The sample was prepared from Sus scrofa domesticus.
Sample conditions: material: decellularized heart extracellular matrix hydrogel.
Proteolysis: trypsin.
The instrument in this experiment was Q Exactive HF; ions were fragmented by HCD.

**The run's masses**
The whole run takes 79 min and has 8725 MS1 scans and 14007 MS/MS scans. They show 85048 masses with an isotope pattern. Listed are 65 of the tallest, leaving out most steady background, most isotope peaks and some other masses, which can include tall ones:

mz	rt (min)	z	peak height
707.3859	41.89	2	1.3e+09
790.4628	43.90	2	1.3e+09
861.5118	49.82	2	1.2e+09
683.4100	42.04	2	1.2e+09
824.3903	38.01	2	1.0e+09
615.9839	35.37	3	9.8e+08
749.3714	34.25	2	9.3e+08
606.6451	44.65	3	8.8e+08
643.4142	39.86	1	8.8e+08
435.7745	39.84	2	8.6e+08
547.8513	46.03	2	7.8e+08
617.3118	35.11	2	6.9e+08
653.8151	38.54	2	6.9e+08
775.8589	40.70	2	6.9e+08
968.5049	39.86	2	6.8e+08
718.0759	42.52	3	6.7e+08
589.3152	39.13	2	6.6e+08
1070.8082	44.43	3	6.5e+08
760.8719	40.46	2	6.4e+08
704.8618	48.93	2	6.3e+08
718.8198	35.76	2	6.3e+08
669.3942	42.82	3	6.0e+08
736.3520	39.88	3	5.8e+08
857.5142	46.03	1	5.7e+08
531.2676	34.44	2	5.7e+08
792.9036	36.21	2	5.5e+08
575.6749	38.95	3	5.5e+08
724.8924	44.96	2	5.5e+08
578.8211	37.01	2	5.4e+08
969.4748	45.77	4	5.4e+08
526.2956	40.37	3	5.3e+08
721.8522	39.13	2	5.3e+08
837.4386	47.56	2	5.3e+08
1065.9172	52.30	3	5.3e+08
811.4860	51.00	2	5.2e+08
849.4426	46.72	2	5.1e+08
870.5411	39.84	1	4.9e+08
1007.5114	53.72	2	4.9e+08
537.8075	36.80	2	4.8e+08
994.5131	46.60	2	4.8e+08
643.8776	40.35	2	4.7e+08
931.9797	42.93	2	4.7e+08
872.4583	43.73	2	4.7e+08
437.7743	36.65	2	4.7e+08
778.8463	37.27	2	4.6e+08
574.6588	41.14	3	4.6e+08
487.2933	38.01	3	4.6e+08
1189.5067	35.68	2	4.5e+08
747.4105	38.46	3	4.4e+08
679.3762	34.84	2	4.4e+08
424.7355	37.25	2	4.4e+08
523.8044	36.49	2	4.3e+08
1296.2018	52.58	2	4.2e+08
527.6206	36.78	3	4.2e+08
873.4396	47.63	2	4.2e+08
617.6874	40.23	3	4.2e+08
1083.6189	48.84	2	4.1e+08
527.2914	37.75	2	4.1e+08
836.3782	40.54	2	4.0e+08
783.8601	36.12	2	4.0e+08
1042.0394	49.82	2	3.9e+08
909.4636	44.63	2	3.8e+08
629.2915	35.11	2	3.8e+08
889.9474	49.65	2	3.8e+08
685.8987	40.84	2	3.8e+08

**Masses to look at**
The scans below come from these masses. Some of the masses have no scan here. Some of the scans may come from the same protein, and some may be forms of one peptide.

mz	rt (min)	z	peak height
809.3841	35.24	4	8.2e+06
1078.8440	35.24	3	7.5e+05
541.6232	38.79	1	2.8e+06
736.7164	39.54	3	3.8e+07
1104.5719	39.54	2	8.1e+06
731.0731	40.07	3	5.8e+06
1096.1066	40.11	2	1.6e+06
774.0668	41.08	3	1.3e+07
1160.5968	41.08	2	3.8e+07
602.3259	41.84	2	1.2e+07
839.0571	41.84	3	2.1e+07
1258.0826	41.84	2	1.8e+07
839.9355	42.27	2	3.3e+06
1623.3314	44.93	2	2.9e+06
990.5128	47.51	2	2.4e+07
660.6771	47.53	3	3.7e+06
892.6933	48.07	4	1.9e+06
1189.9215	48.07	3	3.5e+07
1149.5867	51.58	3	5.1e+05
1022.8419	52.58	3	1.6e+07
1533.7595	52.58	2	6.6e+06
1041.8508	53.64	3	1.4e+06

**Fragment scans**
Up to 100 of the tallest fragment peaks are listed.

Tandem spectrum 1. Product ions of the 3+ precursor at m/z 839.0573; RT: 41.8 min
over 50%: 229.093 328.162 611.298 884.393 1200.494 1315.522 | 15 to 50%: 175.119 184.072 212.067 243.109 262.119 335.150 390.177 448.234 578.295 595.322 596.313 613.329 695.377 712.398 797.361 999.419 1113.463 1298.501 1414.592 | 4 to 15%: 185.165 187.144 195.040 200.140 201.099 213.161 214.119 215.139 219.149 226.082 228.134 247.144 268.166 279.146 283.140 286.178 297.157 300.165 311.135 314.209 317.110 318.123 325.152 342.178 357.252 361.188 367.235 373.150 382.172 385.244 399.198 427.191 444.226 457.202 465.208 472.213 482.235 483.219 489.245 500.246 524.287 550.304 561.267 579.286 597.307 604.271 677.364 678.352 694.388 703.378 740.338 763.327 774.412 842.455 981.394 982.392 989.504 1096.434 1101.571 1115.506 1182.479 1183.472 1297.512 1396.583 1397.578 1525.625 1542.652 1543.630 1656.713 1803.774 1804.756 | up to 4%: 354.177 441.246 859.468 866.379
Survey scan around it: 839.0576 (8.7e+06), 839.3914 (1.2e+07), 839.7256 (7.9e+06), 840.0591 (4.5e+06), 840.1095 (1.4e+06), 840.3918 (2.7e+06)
Identified fragments: 175.12 y1, 335.15 y2, 448.23 y3, 611.30 y4, 740.34 y5, 797.36 y6, 884.39 y7, 999.42 y8, 1113.46 y9, 1200.49 y10, 1315.52 y11, 1414.59 y12, 1542.65 y13, 1803.77 y15, 229.09 b2, 328.16 b3, 399.20 b4, 500.25 b5, 613.33 b6, 712.40 b7, 859.47 b8, 1101.57 b10, 318.12 y2-17, 390.18 y6-18^2, 866.38 y7-18, 982.39 y8-17, 1096.43 y9-17, 1182.48 y10-18, 1183.47 y10-17, 1297.51 y11-18, 1298.50 y11-17, 1396.58 y12-18, 1525.63 y13-17, 212.07 b2-17, 311.14 b3-17, 382.17 b4-17, 482.24 b5-18, 483.22 b5-17, 595.32 b6-18, 694.39 b7-18, 695.38 b7-17, 201.10 a2, 300.17 a3, 185.17 internal LV-28, 187.14 internal TL-28, 200.14 internal QV-28, 213.16 internal LV, 214.12 internal NV, 215.14 internal TL, 219.15 internal VF-28, 228.13 internal QV, 243.11 internal NQ, 247.14 internal VF, 262.12 internal FN, 268.17 internal ATL-18, 286.18 internal ATL, 314.21 internal TLV, 317.11 internal DSN, 342.18 internal NQV, 361.19 internal VFN, 385.24 internal VATL, 457.20 internal NQVD, 489.25 internal VFNQ
Interpretation: NNVATLVFNQVDSNDSGEYIC(cam)R, probability 0.99
Source protein: Titin (A0A480SN35)

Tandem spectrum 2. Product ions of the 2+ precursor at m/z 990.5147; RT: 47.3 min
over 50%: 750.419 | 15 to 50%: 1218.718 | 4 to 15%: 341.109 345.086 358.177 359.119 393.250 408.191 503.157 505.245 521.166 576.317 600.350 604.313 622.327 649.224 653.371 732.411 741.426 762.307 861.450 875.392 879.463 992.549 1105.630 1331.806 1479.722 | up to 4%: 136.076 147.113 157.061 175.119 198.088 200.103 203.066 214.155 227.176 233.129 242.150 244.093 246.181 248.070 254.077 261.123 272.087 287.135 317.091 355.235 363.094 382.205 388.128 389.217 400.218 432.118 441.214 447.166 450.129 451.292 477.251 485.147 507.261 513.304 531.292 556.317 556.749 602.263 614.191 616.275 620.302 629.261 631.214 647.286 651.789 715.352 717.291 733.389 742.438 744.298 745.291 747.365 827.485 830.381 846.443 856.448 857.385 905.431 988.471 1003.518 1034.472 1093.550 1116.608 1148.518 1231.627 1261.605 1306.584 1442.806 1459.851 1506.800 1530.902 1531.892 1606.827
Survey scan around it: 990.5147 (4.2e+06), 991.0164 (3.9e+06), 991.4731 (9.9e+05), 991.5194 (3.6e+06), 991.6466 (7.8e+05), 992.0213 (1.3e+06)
Identified fragments: 147.11 y1, 246.18 y2, 393.25 y3, 556.32 y4, 653.37 y5, 750.42 y6, 879.46 y7, 992.55 y8, 1105.63 y9, 1218.72 y10, 1331.81 y11, 1459.85 y12, 1530.90 y13, 203.07 b2, 363.09 b3, 450.13 b4, 521.17 b5, 649.22 b6, 762.31 b7, 875.39 b8, 988.47 b9, 733.39 y6-17, 861.45 y7-18, 345.09 b3-18, 432.12 b4-18, 503.16 b5-18, 631.21 b6-18, 744.30 b7-18, 745.29 b7-17, 857.39 b8-18, 200.10 internal AQ, 214.16 internal QI-28, 227.18 internal IL, 233.13 internal PY-28, 242.15 internal QI, 248.07 internal SC(cam), 261.12 internal PY, 287.14 internal SAQ, 355.24 internal QIL, 358.18 internal PPY, 400.22 internal SAQI, 408.19 internal PYF, 447.17 internal C(cam)SAQ, 505.25 internal PPYF, 507.26 internal PYFV, 604.31 internal PPYFV, 136.08 immonium Y
Interpretation: DSC(cam)SAQILILEPPYFVK, probability 0.99
Source protein: Titin (A0A480SN35)

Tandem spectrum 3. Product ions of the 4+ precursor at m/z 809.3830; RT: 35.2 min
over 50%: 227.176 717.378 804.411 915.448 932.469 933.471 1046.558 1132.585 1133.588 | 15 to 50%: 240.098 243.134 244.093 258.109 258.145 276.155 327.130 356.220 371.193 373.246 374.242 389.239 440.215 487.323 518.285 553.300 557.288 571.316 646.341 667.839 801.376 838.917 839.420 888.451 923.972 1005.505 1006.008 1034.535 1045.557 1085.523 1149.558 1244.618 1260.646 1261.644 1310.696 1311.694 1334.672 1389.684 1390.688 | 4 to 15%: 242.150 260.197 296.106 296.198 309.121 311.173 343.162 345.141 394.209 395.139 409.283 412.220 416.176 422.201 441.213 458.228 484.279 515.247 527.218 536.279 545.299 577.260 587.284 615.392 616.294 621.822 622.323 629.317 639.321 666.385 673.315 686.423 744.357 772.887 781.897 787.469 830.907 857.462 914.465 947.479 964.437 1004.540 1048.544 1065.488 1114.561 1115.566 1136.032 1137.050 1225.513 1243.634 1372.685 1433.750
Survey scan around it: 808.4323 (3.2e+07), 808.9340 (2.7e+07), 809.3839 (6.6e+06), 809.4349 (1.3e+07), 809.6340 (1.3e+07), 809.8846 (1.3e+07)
Identified fragments: 260.20 y2, 374.24 y3, 487.32 y4, 615.39 y5, 686.42 y6, 787.47 y7, 1034.54 y9, 1149.56 y10, 639.32 y11^2, 1334.67 y12, 667.84 y12^2, 1433.75 y13, 717.38 y13^2, 781.90 y14^2, 838.92 y15^2, 888.45 y16^2, 923.97 y17^2, 1005.51 y18^2, 1085.52 y19^2, 1136.03 y20^2, 515.25 b5, 616.29 b6, 673.32 b7, 801.38 b8, 964.44 b9, 1065.49 b10, 1225.51 b11, 772.89 y14-18^2, 915.45 y17-17^2, 343.16 internal VNE, 395.14 internal C(cam)YA, 416.18 internal DKGD, 839.42 y15^2 iso1, 1006.01 y18^2 iso1
Interpretation: VDKGDTGQYTC(cam)YAVNEVGKDSC(cam)TAQLNIK, probability 0.99
Source protein: Titin (A0A480SN35)

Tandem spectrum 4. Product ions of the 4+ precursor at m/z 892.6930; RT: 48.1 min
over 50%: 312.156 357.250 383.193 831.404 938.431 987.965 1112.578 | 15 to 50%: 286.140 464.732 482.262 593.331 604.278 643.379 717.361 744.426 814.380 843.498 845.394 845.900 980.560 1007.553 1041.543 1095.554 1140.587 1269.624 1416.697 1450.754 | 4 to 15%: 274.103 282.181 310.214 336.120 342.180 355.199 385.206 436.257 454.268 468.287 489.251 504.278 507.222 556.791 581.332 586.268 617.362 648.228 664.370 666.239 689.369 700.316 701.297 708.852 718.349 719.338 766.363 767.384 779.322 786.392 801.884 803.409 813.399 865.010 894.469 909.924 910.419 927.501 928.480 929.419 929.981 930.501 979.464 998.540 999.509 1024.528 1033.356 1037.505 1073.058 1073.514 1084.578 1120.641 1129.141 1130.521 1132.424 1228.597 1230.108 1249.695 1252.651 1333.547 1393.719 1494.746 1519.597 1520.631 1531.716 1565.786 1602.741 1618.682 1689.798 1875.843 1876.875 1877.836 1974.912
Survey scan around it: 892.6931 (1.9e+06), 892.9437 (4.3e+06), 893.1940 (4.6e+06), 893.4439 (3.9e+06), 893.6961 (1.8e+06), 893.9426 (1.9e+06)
Identified fragments: 357.25 y3, 643.38 y6, 744.43 y7, 843.50 y8, 980.56 y9, 1140.59 y10, 1269.62 y11, 1416.70 y12, 708.85 y12^2, 1531.72 y13, 766.36 y13^2, 1602.74 y14, 801.88 y14^2, 1689.80 y15, 845.39 y15^2, 909.92 y16^2, 1875.84 y17, 938.43 y17^2, 1974.91 y18, 987.97 y18^2, 1037.51 y19^2, 1130.52 y21^2, 1228.60 y23^2, 831.40 b7, 1041.54 b9, 1112.58 b10, 1494.75 b14, 468.29 y4-17, 482.26 y9-17^2, 929.42 y17-18^2, 979.46 y18-17^2, 586.27 b5-17, 700.32 b6-18, 701.30 b6-17, 813.40 b7-18, 814.38 b7-17, 1024.53 b9-17, 1095.55 b10-17, 803.41 a7, 1084.58 a10, 274.10 internal GES, 282.18 internal PLA, 286.14 internal VDA, 312.16 internal PVD, 342.18 internal PPF, 383.19 internal APVD, 385.21 internal VDAV, 489.25 internal PPFF, 507.22 internal PFFD, 581.33 internal PVDAVV, 593.33 internal PLAPVD, 604.28 internal PPFFD, 717.36 internal PPFFDI, 845.90 y15^2 iso1, 910.42 y16^2 iso1
Interpretation: NPPFFDIPLAPVDAVVGESADFEC(cam)HVTGTQPIK, probability 0.99
Source protein: Titin (A0A480SN35)

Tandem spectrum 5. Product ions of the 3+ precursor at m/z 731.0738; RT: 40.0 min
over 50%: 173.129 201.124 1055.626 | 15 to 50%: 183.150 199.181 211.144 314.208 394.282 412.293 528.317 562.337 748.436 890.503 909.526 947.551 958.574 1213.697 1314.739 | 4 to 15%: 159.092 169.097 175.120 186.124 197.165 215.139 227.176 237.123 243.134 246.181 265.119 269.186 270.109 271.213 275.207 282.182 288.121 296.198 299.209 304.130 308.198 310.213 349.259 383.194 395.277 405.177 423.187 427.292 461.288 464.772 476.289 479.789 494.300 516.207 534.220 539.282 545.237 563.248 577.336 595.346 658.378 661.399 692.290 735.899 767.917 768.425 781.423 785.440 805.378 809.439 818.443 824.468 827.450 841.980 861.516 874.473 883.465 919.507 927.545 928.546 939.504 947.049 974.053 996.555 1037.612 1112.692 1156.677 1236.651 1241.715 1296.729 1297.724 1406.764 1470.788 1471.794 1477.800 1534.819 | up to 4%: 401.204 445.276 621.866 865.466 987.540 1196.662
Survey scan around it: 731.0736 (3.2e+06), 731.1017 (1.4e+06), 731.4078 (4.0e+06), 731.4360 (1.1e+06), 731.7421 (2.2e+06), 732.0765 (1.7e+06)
Identified fragments: 275.21 y2, 461.29 y3, 562.34 y4, 661.40 y5, 748.44 y6, 861.52 y7, 958.57 y8, 479.79 y8^2, 1055.63 y9, 528.32 y9^2, 1156.68 y10, 1213.70 y11, 1314.74 y12, 1477.80 y13, 818.44 y15^2, 939.50 y17^2, 201.12 b2, 314.21 b3, 427.29 b4, 1037.61 y9-18, 1196.66 y11-17, 1296.73 y12-18, 1297.72 y12-17, 781.42 y14-17^2, 809.44 y15-18^2, 987.54 y18-17^2, 296.20 b3-18, 595.35 b6-18, 173.13 a2, 183.15 internal PI-28, 199.18 internal LI-28, 211.14 internal PI, 215.14 internal LE-28, 227.18 internal LI, 237.12 internal TY-28, 243.13 internal LE, 265.12 internal TY, 270.11 internal EGT-18, 288.12 internal EGT, 308.20 internal PPI, 401.20 internal LEGT, 423.19 internal GTYT, 494.30 internal PPISV, 159.09 immonium W
Interpretation: SLILEGTYTGTPPISVTWKK, probability 0.99
Source protein: Titin (A0A480SN35)

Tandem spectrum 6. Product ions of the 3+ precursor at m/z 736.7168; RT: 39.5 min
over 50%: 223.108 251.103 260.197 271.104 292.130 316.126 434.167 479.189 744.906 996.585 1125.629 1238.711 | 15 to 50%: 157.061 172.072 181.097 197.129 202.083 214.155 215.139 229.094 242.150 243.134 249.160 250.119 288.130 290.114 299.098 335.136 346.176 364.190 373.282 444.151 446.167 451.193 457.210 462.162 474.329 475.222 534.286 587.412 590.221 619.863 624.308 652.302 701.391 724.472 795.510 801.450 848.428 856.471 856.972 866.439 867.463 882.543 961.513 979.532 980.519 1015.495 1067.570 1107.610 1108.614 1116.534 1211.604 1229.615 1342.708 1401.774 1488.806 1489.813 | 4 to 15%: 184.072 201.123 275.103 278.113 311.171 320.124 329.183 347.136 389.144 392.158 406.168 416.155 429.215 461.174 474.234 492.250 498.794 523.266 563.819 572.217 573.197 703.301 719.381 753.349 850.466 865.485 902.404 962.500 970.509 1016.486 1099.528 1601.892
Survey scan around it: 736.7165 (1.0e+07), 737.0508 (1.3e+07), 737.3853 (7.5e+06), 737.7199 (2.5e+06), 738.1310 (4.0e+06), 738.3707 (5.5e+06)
Identified fragments: 260.20 y2, 373.28 y3, 474.33 y4, 587.41 y5, 724.47 y6, 795.51 y7, 882.54 y8, 996.59 y9, 498.79 y9^2, 1125.63 y10, 1238.71 y11, 619.86 y11^2, 1401.77 y12, 701.39 y12^2, 1488.81 y13, 744.91 y13^2, 1601.89 y14, 801.45 y14^2, 865.49 y15^2, 202.08 b3, 316.13 b4, 479.19 b5, 1107.61 y10-18, 856.47 y15-18^2, 856.97 y15-17^2, 184.07 b3-18, 299.10 b4-17, 461.17 b5-18, 462.16 b5-17, 590.22 b6-17, 703.30 b7-17, 288.13 a4, 451.19 a5, 172.07 internal GN, 197.13 internal LT-18, 201.12 internal IS, 214.16 internal QI-28, 215.14 internal LT, 223.11 internal SY-28, 229.09 internal GGN, 242.15 internal QI, 243.13 internal LE, 250.12 internal NY-28, 251.10 internal SY, 278.11 internal NY, 292.13 internal YQ, 311.17 internal QIS-18, 329.18 internal QIS, 335.14 internal GNY, 346.18 internal ISY-18, 364.19 internal ISY, 392.16 internal GGNY, 1489.81 y13 iso1
Interpretation: SGGNYQISYLENSAHLTILK, probability 0.99
Source protein: Titin (A0A480SN35)

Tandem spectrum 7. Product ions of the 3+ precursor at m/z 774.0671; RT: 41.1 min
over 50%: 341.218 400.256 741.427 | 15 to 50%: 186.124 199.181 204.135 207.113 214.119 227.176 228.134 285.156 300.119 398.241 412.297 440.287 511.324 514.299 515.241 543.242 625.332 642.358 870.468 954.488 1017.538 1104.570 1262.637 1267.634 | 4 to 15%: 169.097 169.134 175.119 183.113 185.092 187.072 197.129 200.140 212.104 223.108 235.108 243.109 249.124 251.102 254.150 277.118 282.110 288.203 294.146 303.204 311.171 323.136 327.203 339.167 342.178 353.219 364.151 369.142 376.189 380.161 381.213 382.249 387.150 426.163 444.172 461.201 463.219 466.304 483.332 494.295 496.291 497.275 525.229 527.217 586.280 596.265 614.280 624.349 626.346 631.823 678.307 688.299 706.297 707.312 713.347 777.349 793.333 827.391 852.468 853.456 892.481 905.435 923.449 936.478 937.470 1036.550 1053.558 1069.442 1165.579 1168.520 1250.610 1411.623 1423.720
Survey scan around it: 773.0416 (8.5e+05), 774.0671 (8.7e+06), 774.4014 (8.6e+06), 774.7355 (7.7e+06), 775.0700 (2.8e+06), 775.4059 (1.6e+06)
Identified fragments: 204.14 y2, 303.20 y3, 400.26 y4, 514.30 y5, 642.36 y6, 741.43 y7, 870.47 y8, 1017.54 y9, 1104.57 y10, 1267.63 y11, 1423.72 y13, 905.44 y17^2, 227.18 b2, 341.22 b3, 440.29 b4, 511.32 b5, 954.49 b10, 1053.56 b11, 186.12 y2-18, 497.28 y5-17, 625.33 y6-17, 1250.61 y11-17, 494.30 b5-17, 936.48 b10-18, 937.47 b10-17, 199.18 a2, 483.33 a5, 169.10 internal AP, 169.13 internal PV-28, 185.09 internal PS, 197.13 internal PV, 200.14 internal IN-28, 207.11 internal SF-28, 212.10 internal NP, 214.12 internal NV, 223.11 internal YS-28, 228.13 internal IN, 235.11 internal SF, 243.11 internal QN, 249.12 internal FE-28, 251.10 internal YS, 254.15 internal PVG, 277.12 internal FE, 282.11 internal PSD-18, 285.16 internal NVA, 300.12 internal PSD, 311.17 internal NPV, 327.20 internal INV, 342.18 internal VQN, 364.15 internal SFE, 376.19 internal FEV, 387.15 internal PSDS, 398.24 internal INVA, 444.17 internal PSDSG, 463.22 internal SFEV, 527.22 internal YSFE, 543.24 internal PSDSGV
Interpretation: IINVAPSDSGVYSFEVQNPVGK, probability 0.99
Source protein: Titin (A0A480SN35)

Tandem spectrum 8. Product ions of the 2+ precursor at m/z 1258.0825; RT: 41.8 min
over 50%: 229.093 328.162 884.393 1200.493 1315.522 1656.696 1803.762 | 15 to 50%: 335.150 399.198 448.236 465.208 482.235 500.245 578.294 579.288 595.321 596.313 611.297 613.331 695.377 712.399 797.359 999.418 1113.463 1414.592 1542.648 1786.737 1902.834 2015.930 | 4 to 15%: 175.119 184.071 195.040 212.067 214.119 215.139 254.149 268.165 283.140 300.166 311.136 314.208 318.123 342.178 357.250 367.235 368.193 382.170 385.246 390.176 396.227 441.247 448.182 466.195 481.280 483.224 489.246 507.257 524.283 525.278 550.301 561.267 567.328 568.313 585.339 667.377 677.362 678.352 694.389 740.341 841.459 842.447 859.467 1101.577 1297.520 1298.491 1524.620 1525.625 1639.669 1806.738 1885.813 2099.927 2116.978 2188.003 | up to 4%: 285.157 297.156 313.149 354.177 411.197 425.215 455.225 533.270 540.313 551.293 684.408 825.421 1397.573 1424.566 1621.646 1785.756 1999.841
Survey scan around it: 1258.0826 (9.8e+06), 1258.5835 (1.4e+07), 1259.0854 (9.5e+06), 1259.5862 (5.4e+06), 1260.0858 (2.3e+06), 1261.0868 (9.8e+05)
Same neutral mass as scan 1, in a different charge state and at about the same time. Recurring here: that scan's y7, y8, y9, y10, y11, y12, y13 and y15.
Identified fragments: 175.12 y1, 335.15 y2, 448.24 y3, 611.30 y4, 740.34 y5, 797.36 y6, 884.39 y7, 999.42 y8, 1113.46 y9, 1200.49 y10, 1315.52 y11, 1414.59 y12, 1542.65 y13, 1656.70 y14, 1803.76 y15, 1902.83 y16, 2015.93 y17, 2116.98 y18, 2188.00 y19, 229.09 b2, 328.16 b3, 399.20 b4, 500.25 b5, 613.33 b6, 712.40 b7, 859.47 b8, 1101.58 b10, 318.12 y2-17, 1297.52 y11-18, 1298.49 y11-17, 1397.57 y12-17, 1525.63 y13-17, 1639.67 y14-17, 1785.76 y15-18, 1786.74 y15-17, 1885.81 y16-17, 2099.93 y18-17, 212.07 b2-17, 311.14 b3-17, 382.17 b4-17, 482.24 b5-18, 483.22 b5-17, 595.32 b6-18, 694.39 b7-18, 695.38 b7-17, 841.46 b8-18, 842.45 b8-17, 300.17 a3, 585.34 a6, 684.41 a7, 214.12 internal NV, 215.14 internal TL, 285.16 internal NVA, 314.21 internal TLV, 342.18 internal NQV, 385.25 internal VATL, 390.18 internal FNQ, 489.25 internal VFNQ
Interpretation: NNVATLVFNQVDSNDSGEYIC(cam)R, probability 0.99
Source protein: Titin (A0A480SN35)

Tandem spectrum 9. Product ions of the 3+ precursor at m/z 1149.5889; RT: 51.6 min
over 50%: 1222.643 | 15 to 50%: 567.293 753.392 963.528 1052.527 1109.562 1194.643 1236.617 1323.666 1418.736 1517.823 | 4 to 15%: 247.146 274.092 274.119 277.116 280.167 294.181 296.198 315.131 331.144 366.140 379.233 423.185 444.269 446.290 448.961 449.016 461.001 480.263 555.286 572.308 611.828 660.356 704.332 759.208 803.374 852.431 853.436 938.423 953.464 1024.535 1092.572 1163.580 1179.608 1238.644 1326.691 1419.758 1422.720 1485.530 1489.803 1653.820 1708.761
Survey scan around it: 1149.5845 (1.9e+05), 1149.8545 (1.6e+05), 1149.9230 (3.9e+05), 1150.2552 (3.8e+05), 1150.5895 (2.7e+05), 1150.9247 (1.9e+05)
Identified fragments: 294.18 y2, 480.26 y3, 567.29 y4, 753.39 y6, 963.53 y8, 1092.57 y9, 1179.61 y10, 1236.62 y11, 1323.67 y12, 1422.72 y13, 1653.82 y15, 852.43 b7, 953.46 b8, 1052.53 b9, 1109.56 b10, 555.29 b10^2, 1222.64 b11, 611.83 b11^2, 660.36 b12^2, 1418.74 b13, 1517.82 b14, 1238.64 y23-18^2, 1194.64 a11, 247.15 internal VF, 274.12 internal SW, 277.12 internal FE, 296.20 internal PVV, 331.14 internal C(cam)AV, 572.31 internal PVVFE
Interpretation: (pyro)-QLRDVQETVGLPVVFEC(cam)AVSGSEPISVSWFK, probability 0.99
Source protein: Titin (A0A480SN35)

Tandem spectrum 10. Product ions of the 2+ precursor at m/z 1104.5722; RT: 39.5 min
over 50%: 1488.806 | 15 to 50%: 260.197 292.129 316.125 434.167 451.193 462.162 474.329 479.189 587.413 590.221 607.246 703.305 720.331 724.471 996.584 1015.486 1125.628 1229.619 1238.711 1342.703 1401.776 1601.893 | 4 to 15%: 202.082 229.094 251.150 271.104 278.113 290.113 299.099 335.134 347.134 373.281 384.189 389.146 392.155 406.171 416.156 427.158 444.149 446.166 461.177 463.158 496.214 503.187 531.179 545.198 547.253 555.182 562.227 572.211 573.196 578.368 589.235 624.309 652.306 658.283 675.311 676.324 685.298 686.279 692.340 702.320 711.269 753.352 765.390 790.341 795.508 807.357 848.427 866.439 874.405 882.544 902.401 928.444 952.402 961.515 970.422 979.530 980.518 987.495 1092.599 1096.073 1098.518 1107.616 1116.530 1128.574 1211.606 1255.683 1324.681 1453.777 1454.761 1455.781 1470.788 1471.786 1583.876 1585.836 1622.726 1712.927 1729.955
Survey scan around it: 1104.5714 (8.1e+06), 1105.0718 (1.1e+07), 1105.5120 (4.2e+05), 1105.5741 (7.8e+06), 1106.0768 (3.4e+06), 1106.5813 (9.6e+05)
The same neutral mass as scan 6, at another charge and at about the same time. Shared peaks include scan 6's y7, y8, y9, y10, y11, y12, y13 and y14.
Identified fragments: 260.20 y2, 373.28 y3, 474.33 y4, 587.41 y5, 724.47 y6, 795.51 y7, 882.54 y8, 996.58 y9, 1125.63 y10, 1238.71 y11, 1401.78 y12, 1488.81 y13, 1601.89 y14, 1729.96 y15, 202.08 b3, 316.13 b4, 479.19 b5, 607.25 b6, 720.33 b7, 807.36 b8, 970.42 b9, 1107.62 y10-18, 1470.79 y13-18, 1471.79 y13-17, 1583.88 y14-18, 1712.93 y15-17, 299.10 b4-17, 461.18 b5-18, 462.16 b5-17, 589.24 b6-18, 590.22 b6-17, 702.32 b7-18, 703.31 b7-17, 790.34 b8-17, 451.19 a5, 692.34 a7, 229.09 internal GGN, 251.15 internal HL, 278.11 internal NY, 292.13 internal YQ, 335.13 internal GNY, 392.16 internal GGNY, 406.17 internal NYQ
Interpretation: SGGNYQISYLENSAHLTILK, probability 0.99
Source protein: Titin (A0A480SN35)

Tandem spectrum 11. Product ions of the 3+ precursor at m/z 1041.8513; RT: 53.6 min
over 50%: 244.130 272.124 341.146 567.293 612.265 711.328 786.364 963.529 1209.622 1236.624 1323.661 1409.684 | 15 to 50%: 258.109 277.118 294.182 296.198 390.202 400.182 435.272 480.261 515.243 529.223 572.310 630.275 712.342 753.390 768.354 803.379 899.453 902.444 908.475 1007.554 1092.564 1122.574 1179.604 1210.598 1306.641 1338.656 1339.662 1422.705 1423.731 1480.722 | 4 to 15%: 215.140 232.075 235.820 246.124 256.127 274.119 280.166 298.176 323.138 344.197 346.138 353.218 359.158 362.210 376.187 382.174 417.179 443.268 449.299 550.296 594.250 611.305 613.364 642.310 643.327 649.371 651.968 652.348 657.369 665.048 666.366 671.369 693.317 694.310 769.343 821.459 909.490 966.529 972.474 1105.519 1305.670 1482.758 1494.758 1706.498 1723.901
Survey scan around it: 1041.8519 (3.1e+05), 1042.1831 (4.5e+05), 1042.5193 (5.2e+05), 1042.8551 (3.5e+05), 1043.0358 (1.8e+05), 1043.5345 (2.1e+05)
Compared with scan 9, the neutral mass is about 323.21 Da lighter. Recurring here: that scan's y4, y6, y8, y9, y10, y11, y12 and y13. Shifted by that mass: scan 9's b7 to 529.22 (b4 here), b10 to 786.36 (b7 here).
Identified fragments: 294.18 y2, 480.26 y3, 567.29 y4, 666.37 y5, 753.39 y6, 963.53 y8, 1092.56 y9, 1179.60 y10, 1236.62 y11, 1323.66 y12, 1422.71 y13, 272.12 b2, 400.18 b3, 529.22 b4, 630.28 b5, 786.36 b7, 899.45 b8, 1306.64 y12-17, 382.17 b3-18, 612.27 b5-18, 711.33 b6-18, 768.35 b7-18, 769.34 b7-17, 244.13 a2, 232.08 internal C(cam)A, 246.12 internal SW-28, 258.11 internal QE, 274.12 internal SW, 277.12 internal FE, 280.17 internal PIS-18, 296.20 internal PVV, 298.18 internal PIS, 341.15 internal QET-18, 359.16 internal QET, 376.19 internal VFE, 443.27 internal PVVF, 572.31 internal PVVFE
Interpretation: (cam)-DVQETVGLPVVFEC(cam)AVSGSEPISVSWFK, probability 0.75
Source protein: Titin (A0A480SN35), if the peptide is right

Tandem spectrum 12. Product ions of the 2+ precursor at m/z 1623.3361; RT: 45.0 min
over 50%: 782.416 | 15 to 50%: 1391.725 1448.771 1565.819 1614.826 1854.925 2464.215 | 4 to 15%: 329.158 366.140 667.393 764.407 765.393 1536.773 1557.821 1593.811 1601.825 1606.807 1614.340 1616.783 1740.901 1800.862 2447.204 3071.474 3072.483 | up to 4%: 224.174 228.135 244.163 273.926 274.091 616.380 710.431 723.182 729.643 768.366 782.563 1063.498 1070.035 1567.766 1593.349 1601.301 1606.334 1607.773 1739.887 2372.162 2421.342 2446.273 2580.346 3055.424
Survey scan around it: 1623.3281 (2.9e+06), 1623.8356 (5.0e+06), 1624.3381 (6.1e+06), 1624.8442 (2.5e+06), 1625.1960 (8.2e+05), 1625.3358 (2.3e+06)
Identified fragments: 1391.73 y12, 2464.22 y22, 1565.82 y28^2, 329.16 b3, 667.39 b6, 782.42 b7, 1739.89 b16, 1854.93 b17, 1070.04 b20^2, 2580.35 b24, 1601.83 y14-18, 2446.27 y22-18, 2447.20 y22-17, 764.41 b7-18, 765.39 b7-17, 1614.34 prec-18^2, 1614.83 prec-17^2, 228.14 internal NI, 1740.90 b16 iso1
Interpretation: DGRPLKDGPNIQTSFLDNVATLNIFQTDR, probability 0.80; DGRPLKDPGNIQTSFLDNVATLNIFQTDR, probability 0.10
Source protein: Titin (A0A480SN35), if the peptide is right

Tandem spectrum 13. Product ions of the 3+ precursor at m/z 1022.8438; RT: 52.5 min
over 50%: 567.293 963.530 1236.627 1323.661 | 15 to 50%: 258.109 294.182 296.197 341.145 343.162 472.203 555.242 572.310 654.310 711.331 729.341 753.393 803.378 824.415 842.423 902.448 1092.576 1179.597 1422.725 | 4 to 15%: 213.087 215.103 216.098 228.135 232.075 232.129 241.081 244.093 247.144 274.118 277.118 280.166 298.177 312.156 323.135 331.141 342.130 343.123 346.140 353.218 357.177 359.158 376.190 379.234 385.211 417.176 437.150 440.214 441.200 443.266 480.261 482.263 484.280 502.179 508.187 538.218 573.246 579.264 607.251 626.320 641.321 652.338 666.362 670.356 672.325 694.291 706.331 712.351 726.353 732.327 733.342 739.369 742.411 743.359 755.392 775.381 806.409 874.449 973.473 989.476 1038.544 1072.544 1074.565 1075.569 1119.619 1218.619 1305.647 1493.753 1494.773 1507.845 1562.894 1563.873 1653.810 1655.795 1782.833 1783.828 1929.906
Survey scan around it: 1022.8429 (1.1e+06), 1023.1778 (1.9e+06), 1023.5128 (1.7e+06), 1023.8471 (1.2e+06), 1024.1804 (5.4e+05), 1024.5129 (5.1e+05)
Compared with scan 9, this peptide measures about 380.24 Da lighter. Recurring here: that scan's y6, y8, y9, y10, y11, y12, y13 and y15. Shifted by that mass: scan 9's b7 to 472.20 (b4 here), b10 to 729.34 (b7 here), b11 to 842.42 (b8 here).
Identified fragments: 294.18 y2, 480.26 y3, 567.29 y4, 666.36 y5, 753.39 y6, 963.53 y8, 482.26 y8^2, 1092.58 y9, 1179.60 y10, 1236.63 y11, 1323.66 y12, 1422.73 y13, 1493.75 y14, 1653.81 y15, 1782.83 y16, 1929.91 y17, 215.10 b2, 343.16 b3, 472.20 b4, 573.25 b5, 672.33 b6, 729.34 b7, 842.42 b8, 1038.54 b10, 1074.57 y9-18, 1218.62 y11-18, 1305.65 y12-18, 555.24 b5-18, 654.31 b6-18, 711.33 b7-18, 824.42 b8-18, 228.14 internal VQ, 232.08 internal C(cam)A, 247.14 internal VF, 258.11 internal QE, 274.12 internal SW, 277.12 internal FE, 280.17 internal PIS-18, 296.20 internal PVV, 298.18 internal PIS, 331.14 internal C(cam)AV, 341.15 internal QET-18, 357.18 internal VQE, 359.16 internal QET, 376.19 internal VFE, 437.15 internal FEC(cam), 443.27 internal PVVF, 484.28 internal PISVS, 508.19 internal FEC(cam)A, 572.31 internal PVVFE, 670.36 internal PISVSW, 1075.57 y9-18 iso1, 1783.83 y16 iso1
Interpretation: DVQETVGLPVVFEC(cam)AVSGSEPISVSWFK, probability 0.99
Source protein: Titin (A0A480SN35)

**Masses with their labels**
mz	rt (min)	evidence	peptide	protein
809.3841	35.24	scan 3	VDKGDTGQYTC(cam)YAVNEVGKDSC(cam)TAQLNIK	Titin (A0A480SN35)
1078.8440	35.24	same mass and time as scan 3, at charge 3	VDKGDTGQYTC(cam)YAVNEVGKDSC(cam)TAQLNIK	Titin (A0A480SN35)
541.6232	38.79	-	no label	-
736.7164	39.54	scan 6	SGGNYQISYLENSAHLTILK	Titin (A0A480SN35)
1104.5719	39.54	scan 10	SGGNYQISYLENSAHLTILK	Titin (A0A480SN35)
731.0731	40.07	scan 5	SLILEGTYTGTPPISVTWKK	Titin (A0A480SN35)
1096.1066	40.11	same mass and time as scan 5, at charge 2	SLILEGTYTGTPPISVTWKK	Titin (A0A480SN35)
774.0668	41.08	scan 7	IINVAPSDSGVYSFEVQNPVGK	Titin (A0A480SN35)
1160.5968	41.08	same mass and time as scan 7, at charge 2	IINVAPSDSGVYSFEVQNPVGK	Titin (A0A480SN35)
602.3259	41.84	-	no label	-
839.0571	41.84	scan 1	NNVATLVFNQVDSNDSGEYIC(cam)R	Titin (A0A480SN35)
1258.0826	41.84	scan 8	NNVATLVFNQVDSNDSGEYIC(cam)R	Titin (A0A480SN35)
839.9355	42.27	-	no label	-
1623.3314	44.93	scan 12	DGRPLKDGPNIQTSFLDNVATLNIFQTDR (uncertain)	Titin (A0A480SN35), if the peptide is right
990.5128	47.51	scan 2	DSC(cam)SAQILILEPPYFVK	Titin (A0A480SN35)
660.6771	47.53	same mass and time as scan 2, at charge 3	DSC(cam)SAQILILEPPYFVK	Titin (A0A480SN35)
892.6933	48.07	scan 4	NPPFFDIPLAPVDAVVGESADFEC(cam)HVTGTQPIK	Titin (A0A480SN35)
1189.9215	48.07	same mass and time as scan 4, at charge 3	NPPFFDIPLAPVDAVVGESADFEC(cam)HVTGTQPIK	Titin (A0A480SN35)
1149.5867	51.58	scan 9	(pyro)-QLRDVQETVGLPVVFEC(cam)AVSGSEPISVSWFK	Titin (A0A480SN35)
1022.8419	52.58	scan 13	DVQETVGLPVVFEC(cam)AVSGSEPISVSWFK	Titin (A0A480SN35)
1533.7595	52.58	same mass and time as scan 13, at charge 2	DVQETVGLPVVFEC(cam)AVSGSEPISVSWFK	Titin (A0A480SN35)
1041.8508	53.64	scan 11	(cam)-DVQETVGLPVVFEC(cam)AVSGSEPISVSWFK (uncertain)	Titin (A0A480SN35), if the peptide is right

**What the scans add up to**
- Scans 1, 2, 3, 4, 5, 6, 7, 8, 9, 10 and 13: 9 peptides of Titin (A0A480SN35). These scans cover residues 3112-3133, 3351-3370, 3416-3432, 3480-3501, 3529-3559, 3618-3650 and 3662-3710 of its 28113 residues. Scans 11 and 12 may belong here too.